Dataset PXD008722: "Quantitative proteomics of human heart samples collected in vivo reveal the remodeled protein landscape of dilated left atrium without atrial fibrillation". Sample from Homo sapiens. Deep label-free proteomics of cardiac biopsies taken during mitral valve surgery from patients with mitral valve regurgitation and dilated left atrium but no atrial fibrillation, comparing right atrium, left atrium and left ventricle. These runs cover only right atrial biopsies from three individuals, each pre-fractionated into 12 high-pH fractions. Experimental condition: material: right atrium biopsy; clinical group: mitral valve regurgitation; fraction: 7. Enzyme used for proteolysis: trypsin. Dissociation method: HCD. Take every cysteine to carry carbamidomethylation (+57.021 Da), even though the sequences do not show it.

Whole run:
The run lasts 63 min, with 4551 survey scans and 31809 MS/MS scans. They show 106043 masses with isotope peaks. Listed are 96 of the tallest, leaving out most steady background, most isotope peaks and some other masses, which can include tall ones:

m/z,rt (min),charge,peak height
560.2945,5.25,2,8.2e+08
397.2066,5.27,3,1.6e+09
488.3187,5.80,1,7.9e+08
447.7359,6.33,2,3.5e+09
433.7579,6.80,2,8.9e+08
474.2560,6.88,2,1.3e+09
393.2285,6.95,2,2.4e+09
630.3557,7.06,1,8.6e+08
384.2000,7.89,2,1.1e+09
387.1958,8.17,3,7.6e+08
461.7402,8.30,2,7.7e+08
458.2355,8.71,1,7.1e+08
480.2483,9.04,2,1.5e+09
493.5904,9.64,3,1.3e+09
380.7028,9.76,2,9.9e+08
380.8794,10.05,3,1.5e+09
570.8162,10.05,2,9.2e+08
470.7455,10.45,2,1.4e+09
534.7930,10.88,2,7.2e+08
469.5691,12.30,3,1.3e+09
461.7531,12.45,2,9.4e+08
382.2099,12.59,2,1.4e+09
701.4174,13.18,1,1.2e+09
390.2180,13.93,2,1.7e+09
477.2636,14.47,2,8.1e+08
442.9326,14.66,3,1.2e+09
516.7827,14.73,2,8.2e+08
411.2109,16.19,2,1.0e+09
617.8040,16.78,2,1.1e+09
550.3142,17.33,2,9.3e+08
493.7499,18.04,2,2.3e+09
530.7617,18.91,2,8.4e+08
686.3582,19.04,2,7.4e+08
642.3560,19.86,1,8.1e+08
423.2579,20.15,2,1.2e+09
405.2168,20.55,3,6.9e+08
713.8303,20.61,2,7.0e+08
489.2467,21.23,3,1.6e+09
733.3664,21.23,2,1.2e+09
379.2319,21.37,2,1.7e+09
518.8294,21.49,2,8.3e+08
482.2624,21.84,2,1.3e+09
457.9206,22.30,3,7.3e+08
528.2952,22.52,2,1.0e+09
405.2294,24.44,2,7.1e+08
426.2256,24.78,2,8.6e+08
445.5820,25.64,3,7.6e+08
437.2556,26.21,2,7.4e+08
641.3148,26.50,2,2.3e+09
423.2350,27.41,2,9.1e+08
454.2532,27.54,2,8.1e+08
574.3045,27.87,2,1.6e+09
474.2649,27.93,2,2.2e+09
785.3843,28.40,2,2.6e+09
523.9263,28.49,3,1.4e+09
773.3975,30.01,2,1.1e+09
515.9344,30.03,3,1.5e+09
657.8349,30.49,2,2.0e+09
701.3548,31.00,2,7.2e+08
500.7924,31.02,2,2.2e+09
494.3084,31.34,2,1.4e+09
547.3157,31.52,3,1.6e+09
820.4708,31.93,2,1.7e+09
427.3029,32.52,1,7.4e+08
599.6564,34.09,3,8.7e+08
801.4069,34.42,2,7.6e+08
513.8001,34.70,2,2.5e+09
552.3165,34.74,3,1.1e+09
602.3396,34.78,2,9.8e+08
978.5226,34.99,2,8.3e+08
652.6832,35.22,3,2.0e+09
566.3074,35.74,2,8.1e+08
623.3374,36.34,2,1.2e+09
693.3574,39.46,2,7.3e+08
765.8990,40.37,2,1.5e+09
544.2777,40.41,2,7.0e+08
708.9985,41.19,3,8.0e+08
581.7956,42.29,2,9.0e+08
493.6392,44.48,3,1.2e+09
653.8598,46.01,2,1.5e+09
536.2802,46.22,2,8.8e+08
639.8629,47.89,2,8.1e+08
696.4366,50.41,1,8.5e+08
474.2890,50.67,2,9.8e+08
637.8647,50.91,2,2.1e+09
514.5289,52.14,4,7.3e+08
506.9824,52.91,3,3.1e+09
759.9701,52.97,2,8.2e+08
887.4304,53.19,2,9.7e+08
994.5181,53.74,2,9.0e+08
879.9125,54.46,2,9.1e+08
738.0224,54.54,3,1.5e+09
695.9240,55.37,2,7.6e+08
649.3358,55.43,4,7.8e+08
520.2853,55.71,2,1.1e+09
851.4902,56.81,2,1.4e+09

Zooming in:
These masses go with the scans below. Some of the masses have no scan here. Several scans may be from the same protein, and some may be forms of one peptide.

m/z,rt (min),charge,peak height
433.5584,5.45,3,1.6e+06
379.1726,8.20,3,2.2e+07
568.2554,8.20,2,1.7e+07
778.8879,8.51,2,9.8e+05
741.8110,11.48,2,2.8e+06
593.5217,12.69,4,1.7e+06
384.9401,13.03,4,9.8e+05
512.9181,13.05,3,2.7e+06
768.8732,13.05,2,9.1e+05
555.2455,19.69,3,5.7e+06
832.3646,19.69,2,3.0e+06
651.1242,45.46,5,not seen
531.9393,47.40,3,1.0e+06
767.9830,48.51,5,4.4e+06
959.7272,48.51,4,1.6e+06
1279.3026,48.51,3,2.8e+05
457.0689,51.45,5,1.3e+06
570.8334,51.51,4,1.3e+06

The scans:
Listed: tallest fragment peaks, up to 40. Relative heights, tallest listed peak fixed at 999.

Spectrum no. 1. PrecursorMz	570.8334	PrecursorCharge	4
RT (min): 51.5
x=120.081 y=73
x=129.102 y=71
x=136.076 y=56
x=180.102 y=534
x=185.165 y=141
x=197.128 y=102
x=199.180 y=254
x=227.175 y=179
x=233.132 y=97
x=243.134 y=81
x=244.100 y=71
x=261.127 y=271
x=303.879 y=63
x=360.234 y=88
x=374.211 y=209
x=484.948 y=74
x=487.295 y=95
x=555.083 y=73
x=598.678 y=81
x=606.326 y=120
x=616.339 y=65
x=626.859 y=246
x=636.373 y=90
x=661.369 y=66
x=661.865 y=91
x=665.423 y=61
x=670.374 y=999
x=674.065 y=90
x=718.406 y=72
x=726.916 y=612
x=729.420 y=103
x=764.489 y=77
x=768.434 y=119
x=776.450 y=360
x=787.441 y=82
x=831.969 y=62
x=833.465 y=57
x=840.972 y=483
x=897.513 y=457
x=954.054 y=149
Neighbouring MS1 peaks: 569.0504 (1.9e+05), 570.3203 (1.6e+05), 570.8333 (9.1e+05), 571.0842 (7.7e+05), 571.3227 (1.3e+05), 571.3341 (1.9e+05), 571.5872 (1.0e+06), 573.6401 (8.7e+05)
Proposed peptides: {"LM[+15.9949]LLLEVISGERLPKPDRGK": "medium, 75%", "LM[+15.9949]LLLEVISGERLPRPDKGK": "very low, 15%"}
Protein: Alpha-actinin-2 (ACTN2, P35609), if the peptide is right
Fragment matches for the leading candidate:
x=120.081 y=73 unassigned
x=129.102 y=71 y1-18
x=136.076 y=56 unassigned
x=180.102 y=534 unassigned
x=185.165 y=141 unassigned
x=197.128 y=102 b2-64
x=199.180 y=254 LL-28 internal
x=227.175 y=179 LL internal
x=233.132 y=97 a2
x=243.134 y=81 LE internal
x=244.100 y=71 unassigned
x=261.127 y=271 b2
x=303.879 y=63 unassigned
x=360.234 y=88 y3
x=374.211 y=209 b3
x=484.948 y=74 y13^3+
x=487.295 y=95 b4
x=555.083 y=73 unassigned
x=598.678 y=81 y16^3+
x=606.326 y=120 unassigned
x=616.339 y=65 unassigned
x=626.859 y=246 y11^2+
x=636.373 y=90 y17^3+
x=661.369 y=66 y12-18^2+
x=661.865 y=91 y12-17^2+
x=665.423 y=61 b6-64
x=670.374 y=999 y12^2+
x=674.065 y=90 y18^3+
x=718.406 y=72 y13-17^2+
x=726.916 y=612 y13^2+
x=729.420 y=103 b6
x=764.489 y=77 b7-64
x=768.434 y=119 unassigned
x=776.450 y=360 y14^2+
x=787.441 y=82 unassigned
x=831.969 y=62 y15-18^2+
x=833.465 y=57 unassigned
x=840.972 y=483 y15^2+
x=897.513 y=457 y16^2+
x=954.054 y=149 y17^2+

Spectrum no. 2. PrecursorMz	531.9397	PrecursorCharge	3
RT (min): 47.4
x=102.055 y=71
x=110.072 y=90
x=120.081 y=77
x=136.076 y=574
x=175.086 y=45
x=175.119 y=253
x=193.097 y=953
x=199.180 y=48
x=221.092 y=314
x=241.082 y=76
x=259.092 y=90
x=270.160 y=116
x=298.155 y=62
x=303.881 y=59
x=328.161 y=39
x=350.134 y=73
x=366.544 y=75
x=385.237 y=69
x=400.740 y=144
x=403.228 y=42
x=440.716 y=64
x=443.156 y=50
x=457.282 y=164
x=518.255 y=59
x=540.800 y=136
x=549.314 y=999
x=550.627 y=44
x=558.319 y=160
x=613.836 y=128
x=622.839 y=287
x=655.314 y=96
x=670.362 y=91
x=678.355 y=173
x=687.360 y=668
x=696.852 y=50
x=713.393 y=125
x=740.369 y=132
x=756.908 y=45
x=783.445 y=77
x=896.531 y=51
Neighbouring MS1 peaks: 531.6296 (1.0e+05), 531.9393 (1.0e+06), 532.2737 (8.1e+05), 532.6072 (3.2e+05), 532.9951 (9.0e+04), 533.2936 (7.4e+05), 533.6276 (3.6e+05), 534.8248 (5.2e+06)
Proposed peptides: {"GYEEW[+15.9949]LLNEIRR": "fairly high, 90%"}
Protein: Alpha-actinin-2 (ACTN2, P35609) (or a close relative)
Fragment matches:
x=102.055 y=71 imm(E)
x=110.072 y=90 unassigned
x=120.081 y=77 unassigned
x=136.076 y=574 imm(Y)
x=175.086 y=45 unassigned
x=175.119 y=253 y1
x=193.097 y=953 a2
x=199.180 y=48 unassigned
x=221.092 y=314 b2
x=241.082 y=76 EE-18 internal
x=259.092 y=90 EE internal
x=270.160 y=116 unassigned
x=298.155 y=62 unassigned
x=303.881 y=59 unassigned
x=328.161 y=39 unassigned
x=350.134 y=73 b3
x=366.544 y=75 unassigned
x=385.237 y=69 unassigned
x=400.740 y=144 y6^2+
x=403.228 y=42 unassigned
x=440.716 y=64 unassigned
x=443.156 y=50 unassigned
x=457.282 y=164 y7^2+
x=518.255 y=59 unassigned
x=540.800 y=136 unassigned
x=549.314 y=999 y8-18^2+
x=550.627 y=44 unassigned
x=558.319 y=160 y8^2+
x=613.836 y=128 y9-18^2+
x=622.839 y=287 y9^2+
x=655.314 y=96 unassigned
x=670.362 y=91 y5-17
x=678.355 y=173 y10-18^2+
x=687.360 y=668 y10^2+
x=696.852 y=50 unassigned
x=713.393 y=125 unassigned
x=740.369 y=132 unassigned
x=756.908 y=45 unassigned
x=783.445 y=77 y6-17
x=896.531 y=51 y7-17

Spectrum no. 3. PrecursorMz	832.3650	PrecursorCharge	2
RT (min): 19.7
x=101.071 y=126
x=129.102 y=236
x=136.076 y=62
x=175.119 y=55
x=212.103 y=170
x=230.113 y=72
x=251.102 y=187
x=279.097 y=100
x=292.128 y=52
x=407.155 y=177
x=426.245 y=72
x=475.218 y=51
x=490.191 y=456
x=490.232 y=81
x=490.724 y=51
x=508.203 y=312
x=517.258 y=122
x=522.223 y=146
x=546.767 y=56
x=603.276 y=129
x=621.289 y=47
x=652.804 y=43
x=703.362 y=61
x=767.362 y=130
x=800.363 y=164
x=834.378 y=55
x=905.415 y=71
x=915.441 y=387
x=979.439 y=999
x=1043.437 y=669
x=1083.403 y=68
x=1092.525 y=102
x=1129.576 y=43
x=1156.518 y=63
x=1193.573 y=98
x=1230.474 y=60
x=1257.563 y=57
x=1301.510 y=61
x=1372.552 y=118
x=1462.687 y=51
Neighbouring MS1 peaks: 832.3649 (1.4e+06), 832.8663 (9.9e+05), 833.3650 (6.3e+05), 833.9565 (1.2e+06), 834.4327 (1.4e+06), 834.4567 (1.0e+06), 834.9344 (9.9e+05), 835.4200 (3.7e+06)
Proposed peptides: {"DYQTLPDGHM[+15.9949]PAM[+15.9949]R": "fairly high, 90%"}
Protein: Actin-binding LIM protein 1 (ABLIM1, O14639)
Fragment matches:
x=101.071 y=126 imm(Q)
x=129.102 y=236 unassigned
x=136.076 y=62 imm(Y)
x=175.119 y=55 y1
x=212.103 y=170 QT-18 internal
x=230.113 y=72 QT internal
x=251.102 y=187 a2
x=279.097 y=100 b2
x=292.128 y=52 YQ internal
x=407.155 y=177 b3
x=426.245 y=72 y4-64
x=475.218 y=51 unassigned
x=490.191 y=456 b4-18
x=490.232 y=81 unassigned
x=490.724 y=51 unassigned
x=508.203 y=312 b4
x=517.258 y=122 unassigned
x=522.223 y=146 y9^2+
x=546.767 y=56 unassigned
x=603.276 y=129 b5-18
x=621.289 y=47 b5
x=652.804 y=43 unassigned
x=703.362 y=61 unassigned
x=767.362 y=130 y7-64
x=800.363 y=164 p-64^2+
x=834.378 y=55 unassigned
x=905.415 y=71 unassigned
x=915.441 y=387 unassigned
x=979.439 y=999 y9-64
x=1043.437 y=669 y9
x=1083.403 y=68 unassigned
x=1092.525 y=102 y10-64
x=1129.576 y=43 unassigned
x=1156.518 y=63 y10
x=1193.573 y=98 y11-64
x=1230.474 y=60 unassigned
x=1257.563 y=57 y11
x=1301.510 y=61 unassigned
x=1372.552 y=118 unassigned
x=1462.687 y=51 unassigned

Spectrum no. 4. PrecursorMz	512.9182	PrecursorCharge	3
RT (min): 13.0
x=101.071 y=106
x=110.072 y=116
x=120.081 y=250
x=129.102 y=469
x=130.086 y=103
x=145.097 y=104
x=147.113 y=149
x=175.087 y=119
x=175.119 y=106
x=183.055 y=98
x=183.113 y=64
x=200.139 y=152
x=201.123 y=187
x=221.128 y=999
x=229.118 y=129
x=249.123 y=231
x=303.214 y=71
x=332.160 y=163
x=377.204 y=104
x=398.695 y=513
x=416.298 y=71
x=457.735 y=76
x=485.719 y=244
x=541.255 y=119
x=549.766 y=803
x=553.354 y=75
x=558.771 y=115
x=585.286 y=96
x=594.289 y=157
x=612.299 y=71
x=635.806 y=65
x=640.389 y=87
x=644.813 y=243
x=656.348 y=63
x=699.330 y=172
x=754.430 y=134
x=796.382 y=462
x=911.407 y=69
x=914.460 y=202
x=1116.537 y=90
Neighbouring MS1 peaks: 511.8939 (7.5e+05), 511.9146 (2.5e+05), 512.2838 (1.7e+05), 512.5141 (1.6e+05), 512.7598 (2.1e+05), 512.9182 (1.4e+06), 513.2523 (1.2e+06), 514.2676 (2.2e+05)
Proposed peptides: {"TFTAW[+15.9949]CNSHLRK": "fairly high, 90%"}
Protein: Alpha-actinin-2 (ACTN2, P35609) (or a close relative)
Fragment matches:
x=101.071 y=106 unassigned
x=110.072 y=116 imm(H)
x=120.081 y=250 imm(F)
x=129.102 y=469 y1-18
x=130.086 y=103 y1-17
x=145.097 y=104 unassigned
x=147.113 y=149 y1
x=175.087 y=119 unassigned
x=175.119 y=106 unassigned
x=183.055 y=98 unassigned
x=183.113 y=64 unassigned
x=200.139 y=152 y3-17^2+
x=201.123 y=187 unassigned
x=221.128 y=999 a2
x=229.118 y=129 unassigned
x=249.123 y=231 b2
x=303.214 y=71 y2
x=332.160 y=163 b3-18
x=377.204 y=104 unassigned
x=398.695 y=513 unassigned
x=416.298 y=71 y3
x=457.735 y=76 y7^2+
x=485.719 y=244 unassigned
x=541.255 y=119 unassigned
x=549.766 y=803 y8-18^2+
x=553.354 y=75 y4
x=558.771 y=115 y8^2+
x=585.286 y=96 y9-18^2+
x=594.289 y=157 y9^2+
x=612.299 y=71 unassigned
x=635.806 y=65 y10-18^2+
x=640.389 y=87 y5
x=644.813 y=243 y10^2+
x=656.348 y=63 unassigned
x=699.330 y=172 unassigned
x=754.430 y=134 y6
x=796.382 y=462 unassigned
x=911.407 y=69 unassigned
x=914.460 y=202 y7
x=1116.537 y=90 y8

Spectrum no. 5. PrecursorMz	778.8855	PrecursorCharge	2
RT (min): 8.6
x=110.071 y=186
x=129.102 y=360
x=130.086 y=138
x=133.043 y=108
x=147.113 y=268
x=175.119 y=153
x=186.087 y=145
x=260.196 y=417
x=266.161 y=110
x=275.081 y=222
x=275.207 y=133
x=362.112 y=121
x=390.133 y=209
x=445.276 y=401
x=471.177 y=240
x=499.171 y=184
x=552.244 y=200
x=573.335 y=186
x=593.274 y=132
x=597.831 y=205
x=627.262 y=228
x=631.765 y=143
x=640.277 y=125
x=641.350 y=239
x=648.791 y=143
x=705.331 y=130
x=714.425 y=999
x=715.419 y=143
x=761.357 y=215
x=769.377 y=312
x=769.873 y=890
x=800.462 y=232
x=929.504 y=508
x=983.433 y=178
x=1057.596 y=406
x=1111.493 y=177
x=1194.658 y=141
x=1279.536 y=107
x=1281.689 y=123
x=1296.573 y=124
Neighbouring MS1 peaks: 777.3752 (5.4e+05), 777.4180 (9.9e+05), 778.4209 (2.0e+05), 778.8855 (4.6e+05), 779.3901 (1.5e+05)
Proposed peptides: {"CNSHKENIQGQLK via the M+1 peak": "high, 99%"}
Protein: FYVE and coiled-coil domain-containing protein 1 (FYCO1, Q9BQS8)
Fragment matches:
x=110.071 y=186 imm(H)
x=129.102 y=360 y1-18
x=130.086 y=138 y1-17
x=133.043 y=108 a1
x=147.113 y=268 y1
x=175.119 y=153 unassigned
x=186.087 y=145 QG internal
x=260.196 y=417 y2
x=266.161 y=110 HK internal
x=275.081 y=222 b2
x=275.207 y=133 unassigned
x=362.112 y=121 b3
x=390.133 y=209 unassigned
x=445.276 y=401 y4
x=471.177 y=240 a4
x=499.171 y=184 b4
x=552.244 y=200 unassigned
x=573.335 y=186 y5
x=593.274 y=132 unassigned
x=597.831 y=205 y10^2+
x=627.262 y=228 b5
x=631.765 y=143 unassigned
x=640.277 y=125 b11-17^2+
x=641.350 y=239 y11^2+
x=648.791 y=143 b11^2+
x=705.331 y=130 b12^2+
x=714.425 y=999 unassigned
x=715.419 y=143 unassigned
x=761.357 y=215 unassigned
x=769.377 y=312 p-18^2+
x=769.873 y=890 p-17^2+
x=800.462 y=232 y7
x=929.504 y=508 y8
x=983.433 y=178 b8
x=1057.596 y=406 y9
x=1111.493 y=177 b9
x=1194.658 y=141 y10
x=1279.536 y=107 b11-17
x=1281.689 y=123 y11
x=1296.573 y=124 b11

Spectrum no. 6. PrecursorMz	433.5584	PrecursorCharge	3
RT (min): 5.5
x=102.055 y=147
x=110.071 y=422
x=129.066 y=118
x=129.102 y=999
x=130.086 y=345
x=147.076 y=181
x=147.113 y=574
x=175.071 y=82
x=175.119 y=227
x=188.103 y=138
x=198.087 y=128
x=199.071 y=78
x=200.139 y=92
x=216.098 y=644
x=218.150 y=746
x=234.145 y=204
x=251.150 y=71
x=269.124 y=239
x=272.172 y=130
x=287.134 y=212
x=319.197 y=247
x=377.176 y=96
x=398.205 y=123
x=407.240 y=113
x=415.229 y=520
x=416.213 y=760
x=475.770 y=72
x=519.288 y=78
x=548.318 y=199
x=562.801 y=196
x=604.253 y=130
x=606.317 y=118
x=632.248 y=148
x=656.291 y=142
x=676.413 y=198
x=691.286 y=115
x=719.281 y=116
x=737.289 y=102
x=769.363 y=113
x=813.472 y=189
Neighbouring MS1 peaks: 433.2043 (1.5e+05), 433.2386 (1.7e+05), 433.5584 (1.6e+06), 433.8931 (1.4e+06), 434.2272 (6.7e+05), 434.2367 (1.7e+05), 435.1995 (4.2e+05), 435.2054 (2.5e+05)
Proposed peptides: {"SSSSHHKYIPR": "high, 99%"}
Protein: Citramalyl-CoA lyase, mitochondrial (CLYBL, Q8N0X4)
Fragment matches:
x=102.055 y=147 unassigned
x=110.071 y=422 imm(H)
x=129.066 y=118 unassigned
x=129.102 y=999 unassigned
x=130.086 y=345 unassigned
x=147.076 y=181 a2
x=147.113 y=574 unassigned
x=175.071 y=82 b2
x=175.119 y=227 y1
x=188.103 y=138 unassigned
x=198.087 y=128 unassigned
x=199.071 y=78 unassigned
x=200.139 y=92 unassigned
x=216.098 y=644 unassigned
x=218.150 y=746 unassigned
x=234.145 y=204 unassigned
x=251.150 y=71 unassigned
x=269.124 y=239 unassigned
x=272.172 y=130 y2
x=287.134 y=212 unassigned
x=319.197 y=247 unassigned
x=377.176 y=96 unassigned
x=398.205 y=123 unassigned
x=407.240 y=113 y6^2+
x=415.229 y=520 unassigned
x=416.213 y=760 unassigned
x=475.770 y=72 y7^2+
x=519.288 y=78 y8^2+
x=548.318 y=199 y4
x=562.801 y=196 y9^2+
x=604.253 y=130 unassigned
x=606.317 y=118 y10^2+
x=632.248 y=148 unassigned
x=656.291 y=142 unassigned
x=676.413 y=198 y5
x=691.286 y=115 unassigned
x=719.281 y=116 unassigned
x=737.289 y=102 unassigned
x=769.363 y=113 unassigned
x=813.472 y=189 y6

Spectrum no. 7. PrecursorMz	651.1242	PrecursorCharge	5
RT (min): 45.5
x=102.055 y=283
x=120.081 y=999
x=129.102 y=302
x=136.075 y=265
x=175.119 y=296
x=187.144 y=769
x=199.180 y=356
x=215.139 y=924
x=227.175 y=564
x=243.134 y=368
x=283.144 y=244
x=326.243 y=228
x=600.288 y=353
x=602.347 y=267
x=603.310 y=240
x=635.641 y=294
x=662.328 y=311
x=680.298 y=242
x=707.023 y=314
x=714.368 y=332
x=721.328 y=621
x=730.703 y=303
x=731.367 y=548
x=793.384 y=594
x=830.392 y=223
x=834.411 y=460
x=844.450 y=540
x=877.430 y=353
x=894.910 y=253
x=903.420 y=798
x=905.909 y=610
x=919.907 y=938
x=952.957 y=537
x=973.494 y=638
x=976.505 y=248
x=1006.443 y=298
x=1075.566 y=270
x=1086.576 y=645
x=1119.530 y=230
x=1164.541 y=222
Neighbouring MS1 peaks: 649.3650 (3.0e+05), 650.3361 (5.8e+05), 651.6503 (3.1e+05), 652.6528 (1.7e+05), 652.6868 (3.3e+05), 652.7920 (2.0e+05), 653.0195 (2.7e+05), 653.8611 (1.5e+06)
Proposed peptides: {"LEGDHQLIQEALVFDNKHTNYTMEHIR": "fairly high, 90%"}
Protein: Alpha-actinin-2 (ACTN2, P35609)
Fragment matches:
x=102.055 y=283 imm(E)
x=120.081 y=999 imm(F)
x=129.102 y=302 unassigned
x=136.075 y=265 imm(Y)
x=175.119 y=296 y1
x=187.144 y=769 unassigned
x=199.180 y=356 unassigned
x=215.139 y=924 a2
x=227.175 y=564 unassigned
x=243.134 y=368 b2
x=283.144 y=244 unassigned
x=326.243 y=228 unassigned
x=600.288 y=353 unassigned
x=602.347 y=267 unassigned
x=603.310 y=240 unassigned
x=635.641 y=294 y15^3+
x=662.328 y=311 unassigned
x=680.298 y=242 b6
x=707.023 y=314 unassigned
x=714.368 y=332 unassigned
x=721.328 y=621 unassigned
x=730.703 y=303 unassigned
x=731.367 y=548 unassigned
x=793.384 y=594 b7
x=830.392 y=223 unassigned
x=834.411 y=460 unassigned
x=844.450 y=540 unassigned
x=877.430 y=353 unassigned
x=894.910 y=253 y14-17^2+
x=903.420 y=798 y14^2+
x=905.909 y=610 unassigned
x=919.907 y=938 unassigned
x=952.957 y=537 y15^2+
x=973.494 y=638 unassigned
x=976.505 y=248 unassigned
x=1006.443 y=298 unassigned
x=1075.566 y=270 unassigned
x=1086.576 y=645 unassigned
x=1119.530 y=230 unassigned
x=1164.541 y=222 y9

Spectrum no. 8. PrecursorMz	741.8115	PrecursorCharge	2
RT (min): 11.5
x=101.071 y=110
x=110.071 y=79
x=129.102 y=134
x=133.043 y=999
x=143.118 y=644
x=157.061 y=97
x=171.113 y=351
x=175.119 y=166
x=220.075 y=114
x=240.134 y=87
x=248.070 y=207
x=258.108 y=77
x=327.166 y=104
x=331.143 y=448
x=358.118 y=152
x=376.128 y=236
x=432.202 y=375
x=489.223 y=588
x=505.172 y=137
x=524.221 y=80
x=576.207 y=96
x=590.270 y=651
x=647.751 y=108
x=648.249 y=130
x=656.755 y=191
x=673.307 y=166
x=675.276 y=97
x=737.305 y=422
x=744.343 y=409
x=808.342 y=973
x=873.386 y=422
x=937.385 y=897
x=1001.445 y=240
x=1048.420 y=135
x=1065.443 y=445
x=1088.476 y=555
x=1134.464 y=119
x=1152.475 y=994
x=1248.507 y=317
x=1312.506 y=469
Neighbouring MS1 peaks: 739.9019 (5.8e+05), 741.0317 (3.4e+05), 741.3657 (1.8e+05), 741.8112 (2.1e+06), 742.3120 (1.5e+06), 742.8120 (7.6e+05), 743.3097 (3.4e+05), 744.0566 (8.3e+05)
Proposed peptides: {"AVCSQEAM[+15.9949]TGPCR": "high, 99%"}
Protein: Amyloid beta precursor like protein 2 (APLP2, Q06481)
Fragment matches:
x=101.071 y=110 imm(Q)
x=110.071 y=79 unassigned
x=129.102 y=134 unassigned
x=133.043 y=999 imm(C(cam))
x=143.118 y=644 a2
x=157.061 y=97 unassigned
x=171.113 y=351 b2
x=175.119 y=166 y1
x=220.075 y=114 CS-28 internal
x=240.134 y=87 unassigned
x=248.070 y=207 CS internal
x=258.108 y=77 QE internal
x=327.166 y=104 unassigned
x=331.143 y=448 b3
x=358.118 y=152 CSQ-18 internal
x=376.128 y=236 CSQ internal
x=432.202 y=375 y3
x=489.223 y=588 y4
x=505.172 y=137 CSQE internal
x=524.221 y=80 y9-18^2+
x=576.207 y=96 unassigned
x=590.270 y=651 y5
x=647.751 y=108 y11-18^2+
x=648.249 y=130 y11-17^2+
x=656.755 y=191 y11^2+
x=673.307 y=166 y6-64
x=675.276 y=97 b6
x=737.305 y=422 y6
x=744.343 y=409 y7-64
x=808.342 y=973 y7
x=873.386 y=422 y8-64
x=937.385 y=897 y8
x=1001.445 y=240 y9-64
x=1048.420 y=135 y9-17
x=1065.443 y=445 y9
x=1088.476 y=555 y10-64
x=1134.464 y=119 y10-18
x=1152.475 y=994 y10
x=1248.507 y=317 y11-64
x=1312.506 y=469 y11

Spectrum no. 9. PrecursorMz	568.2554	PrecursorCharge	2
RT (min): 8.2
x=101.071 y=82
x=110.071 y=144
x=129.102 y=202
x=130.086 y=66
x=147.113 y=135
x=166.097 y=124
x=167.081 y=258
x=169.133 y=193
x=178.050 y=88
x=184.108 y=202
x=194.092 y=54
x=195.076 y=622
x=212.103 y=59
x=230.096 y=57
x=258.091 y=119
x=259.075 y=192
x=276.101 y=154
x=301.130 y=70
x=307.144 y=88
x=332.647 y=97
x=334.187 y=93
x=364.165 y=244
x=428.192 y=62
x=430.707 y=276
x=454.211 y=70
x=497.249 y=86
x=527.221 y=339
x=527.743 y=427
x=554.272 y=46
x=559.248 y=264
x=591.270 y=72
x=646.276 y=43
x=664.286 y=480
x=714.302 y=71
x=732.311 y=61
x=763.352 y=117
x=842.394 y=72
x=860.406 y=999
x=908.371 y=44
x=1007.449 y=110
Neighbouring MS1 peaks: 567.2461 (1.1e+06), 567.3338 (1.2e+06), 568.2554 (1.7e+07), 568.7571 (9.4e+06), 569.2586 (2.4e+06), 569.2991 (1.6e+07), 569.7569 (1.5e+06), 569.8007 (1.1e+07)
Proposed peptides: {"QM[+15.9949]PVHYGCK": "high, 99%"}
Protein: 2-oxoisovalerate dehydrogenase subunit alpha, mitochondrial (BCKDHA, P12694)
Fragment matches:
x=101.071 y=82 a1
x=110.071 y=144 imm(H)
x=129.102 y=202 y1-18
x=130.086 y=66 y1-17
x=147.113 y=135 y1
x=166.097 y=124 unassigned
x=167.081 y=258 unassigned
x=169.133 y=193 unassigned
x=178.050 y=88 unassigned
x=184.108 y=202 unassigned
x=194.092 y=54 unassigned
x=195.076 y=622 unassigned
x=212.103 y=59 b2-64
x=230.096 y=57 unassigned
x=258.091 y=119 b2-18
x=259.075 y=192 b2-17
x=276.101 y=154 b2
x=301.130 y=70 HY internal
x=307.144 y=88 y2
x=332.647 y=97 y5^2+
x=334.187 y=93 PVH internal
x=364.165 y=244 y3
x=428.192 y=62 unassigned
x=430.707 y=276 y7^2+
x=454.211 y=70 b4-18
x=497.249 y=86 PVHY internal
x=527.221 y=339 unassigned
x=527.743 y=427 unassigned
x=554.272 y=46 PVHYG internal
x=559.248 y=264 p-18^2+
x=591.270 y=72 b5-18
x=646.276 y=43 unassigned
x=664.286 y=480 y5
x=714.302 y=71 PVHYGC internal
x=732.311 y=61 unassigned
x=763.352 y=117 y6
x=842.394 y=72 unassigned
x=860.406 y=999 y7
x=908.371 y=44 unassigned
x=1007.449 y=110 y8

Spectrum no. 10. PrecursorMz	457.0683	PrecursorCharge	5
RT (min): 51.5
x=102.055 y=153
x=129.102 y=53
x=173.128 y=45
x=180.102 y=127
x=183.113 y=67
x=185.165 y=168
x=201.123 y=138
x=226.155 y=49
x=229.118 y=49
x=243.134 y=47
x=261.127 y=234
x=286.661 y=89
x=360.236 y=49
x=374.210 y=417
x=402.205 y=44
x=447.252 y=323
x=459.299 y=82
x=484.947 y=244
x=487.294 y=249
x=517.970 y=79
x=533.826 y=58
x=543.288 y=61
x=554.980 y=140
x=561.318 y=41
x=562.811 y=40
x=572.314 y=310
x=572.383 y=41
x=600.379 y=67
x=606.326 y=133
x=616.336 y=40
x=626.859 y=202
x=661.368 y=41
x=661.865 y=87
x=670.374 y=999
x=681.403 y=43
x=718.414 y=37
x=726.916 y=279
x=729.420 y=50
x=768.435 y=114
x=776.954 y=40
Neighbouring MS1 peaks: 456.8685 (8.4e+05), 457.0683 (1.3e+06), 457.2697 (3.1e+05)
Proposed peptides: {"LM[+15.9949]LLLEVISGERLPKPDRGK via the M+1 peak": "high, 99%"}
Protein: Alpha-actinin-2 (ACTN2, P35609)
Fragment matches:
x=102.055 y=153 imm(E)
x=129.102 y=53 y1-18
x=173.128 y=45 IS-28 internal
x=180.102 y=127 unassigned
x=183.113 y=67 IS-18 internal
x=185.165 y=168 unassigned
x=201.123 y=138 IS internal
x=226.155 y=49 PK internal
x=229.118 y=49 EV internal
x=243.134 y=47 LE internal
x=261.127 y=234 b2
x=286.661 y=89 y5^2+
x=360.236 y=49 y3
x=374.210 y=417 b3
x=402.205 y=44 unassigned
x=447.252 y=323 y12^3+
x=459.299 y=82 a4
x=484.947 y=244 y13^3+
x=487.294 y=249 b4
x=517.970 y=79 y14^3+
x=533.826 y=58 y9^2+
x=543.288 y=61 unassigned
x=554.980 y=140 unassigned
x=561.318 y=41 unassigned
x=562.811 y=40 unassigned
x=572.314 y=310 y5
x=572.383 y=41 a5
x=600.379 y=67 b5
x=606.326 y=133 unassigned
x=616.336 y=40 unassigned
x=626.859 y=202 y11^2+
x=661.368 y=41 y12-18^2+
x=661.865 y=87 y12-17^2+
x=670.374 y=999 y12^2+
x=681.403 y=43 unassigned
x=718.414 y=37 unassigned
x=726.916 y=279 y13^2+
x=729.420 y=50 b6
x=768.435 y=114 unassigned
x=776.954 y=40 unassigned

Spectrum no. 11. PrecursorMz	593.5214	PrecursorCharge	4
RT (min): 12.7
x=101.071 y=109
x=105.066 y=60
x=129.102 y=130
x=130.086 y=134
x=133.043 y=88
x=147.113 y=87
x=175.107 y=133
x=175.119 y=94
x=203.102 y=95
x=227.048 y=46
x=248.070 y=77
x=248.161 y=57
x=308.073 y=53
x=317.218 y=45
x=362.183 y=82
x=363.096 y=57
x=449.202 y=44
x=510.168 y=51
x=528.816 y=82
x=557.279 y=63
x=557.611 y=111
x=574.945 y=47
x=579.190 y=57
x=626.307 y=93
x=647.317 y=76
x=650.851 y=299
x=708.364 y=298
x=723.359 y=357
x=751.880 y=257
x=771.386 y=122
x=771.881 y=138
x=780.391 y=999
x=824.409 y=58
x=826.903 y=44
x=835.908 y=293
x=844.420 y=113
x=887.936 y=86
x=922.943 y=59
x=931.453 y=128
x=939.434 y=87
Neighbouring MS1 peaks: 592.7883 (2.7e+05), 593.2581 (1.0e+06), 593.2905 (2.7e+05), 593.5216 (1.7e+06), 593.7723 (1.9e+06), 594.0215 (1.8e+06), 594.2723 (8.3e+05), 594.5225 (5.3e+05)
Proposed peptides: {"TTCM[+15.9949]SSQGSDDEQIKRENIR": "high, 99%"}
Protein: Septin-10 (SEPTIN10, Q9P0V9)
Fragment matches:
x=101.071 y=109 imm(Q)
x=105.066 y=60 unassigned
x=129.102 y=130 unassigned
x=130.086 y=134 unassigned
x=133.043 y=88 imm(C(cam))
x=147.113 y=87 unassigned
x=175.107 y=133 a2
x=175.119 y=94 y1
x=203.102 y=95 b2
x=227.048 y=46 unassigned
x=248.070 y=77 unassigned
x=248.161 y=57 unassigned
x=308.073 y=53 CM[+15.9949] internal
x=317.218 y=45 unassigned
x=362.183 y=82 unassigned
x=363.096 y=57 unassigned
x=449.202 y=44 unassigned
x=510.168 y=51 b4
x=528.816 y=82 y8^2+
x=557.279 y=63 unassigned
x=557.611 y=111 unassigned
x=574.945 y=47 unassigned
x=579.190 y=57 b5-18
x=626.307 y=93 unassigned
x=647.317 y=76 unassigned
x=650.851 y=299 y10^2+
x=708.364 y=298 y11^2+
x=723.359 y=357 unassigned
x=751.880 y=257 y12^2+
x=771.386 y=122 y13-18^2+
x=771.881 y=138 y13-17^2+
x=780.391 y=999 y13^2+
x=824.409 y=58 unassigned
x=826.903 y=44 unassigned
x=835.908 y=293 y14-17^2+
x=844.420 y=113 y14^2+
x=887.936 y=86 y15^2+
x=922.943 y=59 y16-17^2+
x=931.453 y=128 y16^2+
x=939.434 y=87 unassigned

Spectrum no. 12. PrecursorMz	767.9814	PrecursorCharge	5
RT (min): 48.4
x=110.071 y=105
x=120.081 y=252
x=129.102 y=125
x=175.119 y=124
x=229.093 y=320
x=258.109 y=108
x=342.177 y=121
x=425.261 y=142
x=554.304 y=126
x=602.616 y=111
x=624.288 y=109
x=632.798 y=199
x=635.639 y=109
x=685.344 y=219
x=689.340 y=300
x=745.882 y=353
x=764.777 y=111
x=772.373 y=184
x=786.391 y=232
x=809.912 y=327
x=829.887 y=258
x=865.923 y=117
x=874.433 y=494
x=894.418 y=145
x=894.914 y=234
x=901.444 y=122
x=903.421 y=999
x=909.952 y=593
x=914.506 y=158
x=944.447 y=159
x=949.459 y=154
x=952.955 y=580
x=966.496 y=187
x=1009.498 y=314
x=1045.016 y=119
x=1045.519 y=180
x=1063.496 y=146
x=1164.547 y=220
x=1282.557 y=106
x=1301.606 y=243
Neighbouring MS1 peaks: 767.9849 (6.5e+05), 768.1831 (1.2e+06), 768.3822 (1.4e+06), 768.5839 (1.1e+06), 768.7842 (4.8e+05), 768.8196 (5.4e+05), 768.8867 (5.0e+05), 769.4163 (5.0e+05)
Against scan 7, this peptide measures about 584.29 Da heavier. The peaks in common include that scan's y1, y9, y14^2+, y15^2+ and y15^3+.
Proposed peptides: {"NNIDKLEGDHQLIQEALVFDNKHTNYTMEHIR": "high, 99%"}
Protein: Alpha-actinin-2 (ACTN2, P35609)
Fragment matches:
x=110.071 y=105 imm(H)
x=120.081 y=252 imm(F)
x=129.102 y=125 unassigned
x=175.119 y=124 y1
x=229.093 y=320 b2
x=258.109 y=108 QE internal
x=342.177 y=121 b3
x=425.261 y=142 y3
x=554.304 y=126 y4
x=602.616 y=111 y14^3+
x=624.288 y=109 b11-17^2+
x=632.798 y=199 b11^2+
x=635.639 y=109 y15^3+
x=685.344 y=219 y5
x=689.340 y=300 b12^2+
x=745.882 y=353 b13^2+
x=764.777 y=111 unassigned
x=772.373 y=184 y12^2+
x=786.391 y=232 y6
x=809.912 y=327 b14^2+
x=829.887 y=258 y13^2+
x=865.923 y=117 b15-17^2+
x=874.433 y=494 b15^2+
x=894.418 y=145 y14-18^2+
x=894.914 y=234 y14-17^2+
x=901.444 y=122 b16-17^2+
x=903.421 y=999 y14^2+
x=909.952 y=593 b16^2+
x=914.506 y=158 unassigned
x=944.447 y=159 y15-17^2+
x=949.459 y=154 y7
x=952.955 y=580 y15^2+
x=966.496 y=187 b17^2+
x=1009.498 y=314 y16^2+
x=1045.016 y=119 y17^2+
x=1045.519 y=180 y17^2+ iso1
x=1063.496 y=146 y8
x=1164.547 y=220 y9
x=1282.557 y=106 unassigned
x=1301.606 y=243 y10

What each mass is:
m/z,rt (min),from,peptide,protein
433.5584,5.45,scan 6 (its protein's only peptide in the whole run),SSSSHHKYIPR,CLYBL (rests on one peptide)
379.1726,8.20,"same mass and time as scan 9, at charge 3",QM[+15.9949]PVHYGCK,BCKDHA
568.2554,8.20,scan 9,QM[+15.9949]PVHYGCK,BCKDHA
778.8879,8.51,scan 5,CNSHKENIQGQLK via the M+1 peak,FYCO1
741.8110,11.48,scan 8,AVCSQEAM[+15.9949]TGPCR,APLP2
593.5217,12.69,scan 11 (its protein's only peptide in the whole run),TTCM[+15.9949]SSQGSDDEQIKRENIR,SEPTIN10 (rests on one peptide)
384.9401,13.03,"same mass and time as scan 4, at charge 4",TFTAW[+15.9949]CNSHLRK,ACTN2 (or a close relative)
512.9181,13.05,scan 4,TFTAW[+15.9949]CNSHLRK,ACTN2 (or a close relative)
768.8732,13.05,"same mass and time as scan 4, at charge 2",TFTAW[+15.9949]CNSHLRK,ACTN2 (or a close relative)
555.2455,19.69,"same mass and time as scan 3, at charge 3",DYQTLPDGHM[+15.9949]PAM[+15.9949]R,ABLIM1
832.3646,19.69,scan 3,DYQTLPDGHM[+15.9949]PAM[+15.9949]R,ABLIM1
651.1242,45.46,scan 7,LEGDHQLIQEALVFDNKHTNYTMEHIR,ACTN2
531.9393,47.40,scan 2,GYEEW[+15.9949]LLNEIRR,ACTN2 (or a close relative)
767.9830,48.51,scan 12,NNIDKLEGDHQLIQEALVFDNKHTNYTMEHIR,ACTN2
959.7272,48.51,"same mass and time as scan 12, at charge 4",NNIDKLEGDHQLIQEALVFDNKHTNYTMEHIR,ACTN2
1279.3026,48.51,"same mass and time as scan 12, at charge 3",NNIDKLEGDHQLIQEALVFDNKHTNYTMEHIR,ACTN2
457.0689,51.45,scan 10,LM[+15.9949]LLLEVISGERLPKPDRGK via the M+1 peak,ACTN2
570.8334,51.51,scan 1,LM[+15.9949]LLLEVISGERLPKPDRGK (uncertain),"ACTN2, if the peptide is right"

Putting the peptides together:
- Scans 2, 4, 7, 10 and 12: 5 peptides of Alpha-actinin-2 (ACTN2, P35609). These scans cover residues 43-54, 72-91, 384-395 and 690-721 of its 894 residues. 2 of the peptides could also come from a close relative. Scan 1 may belong here too.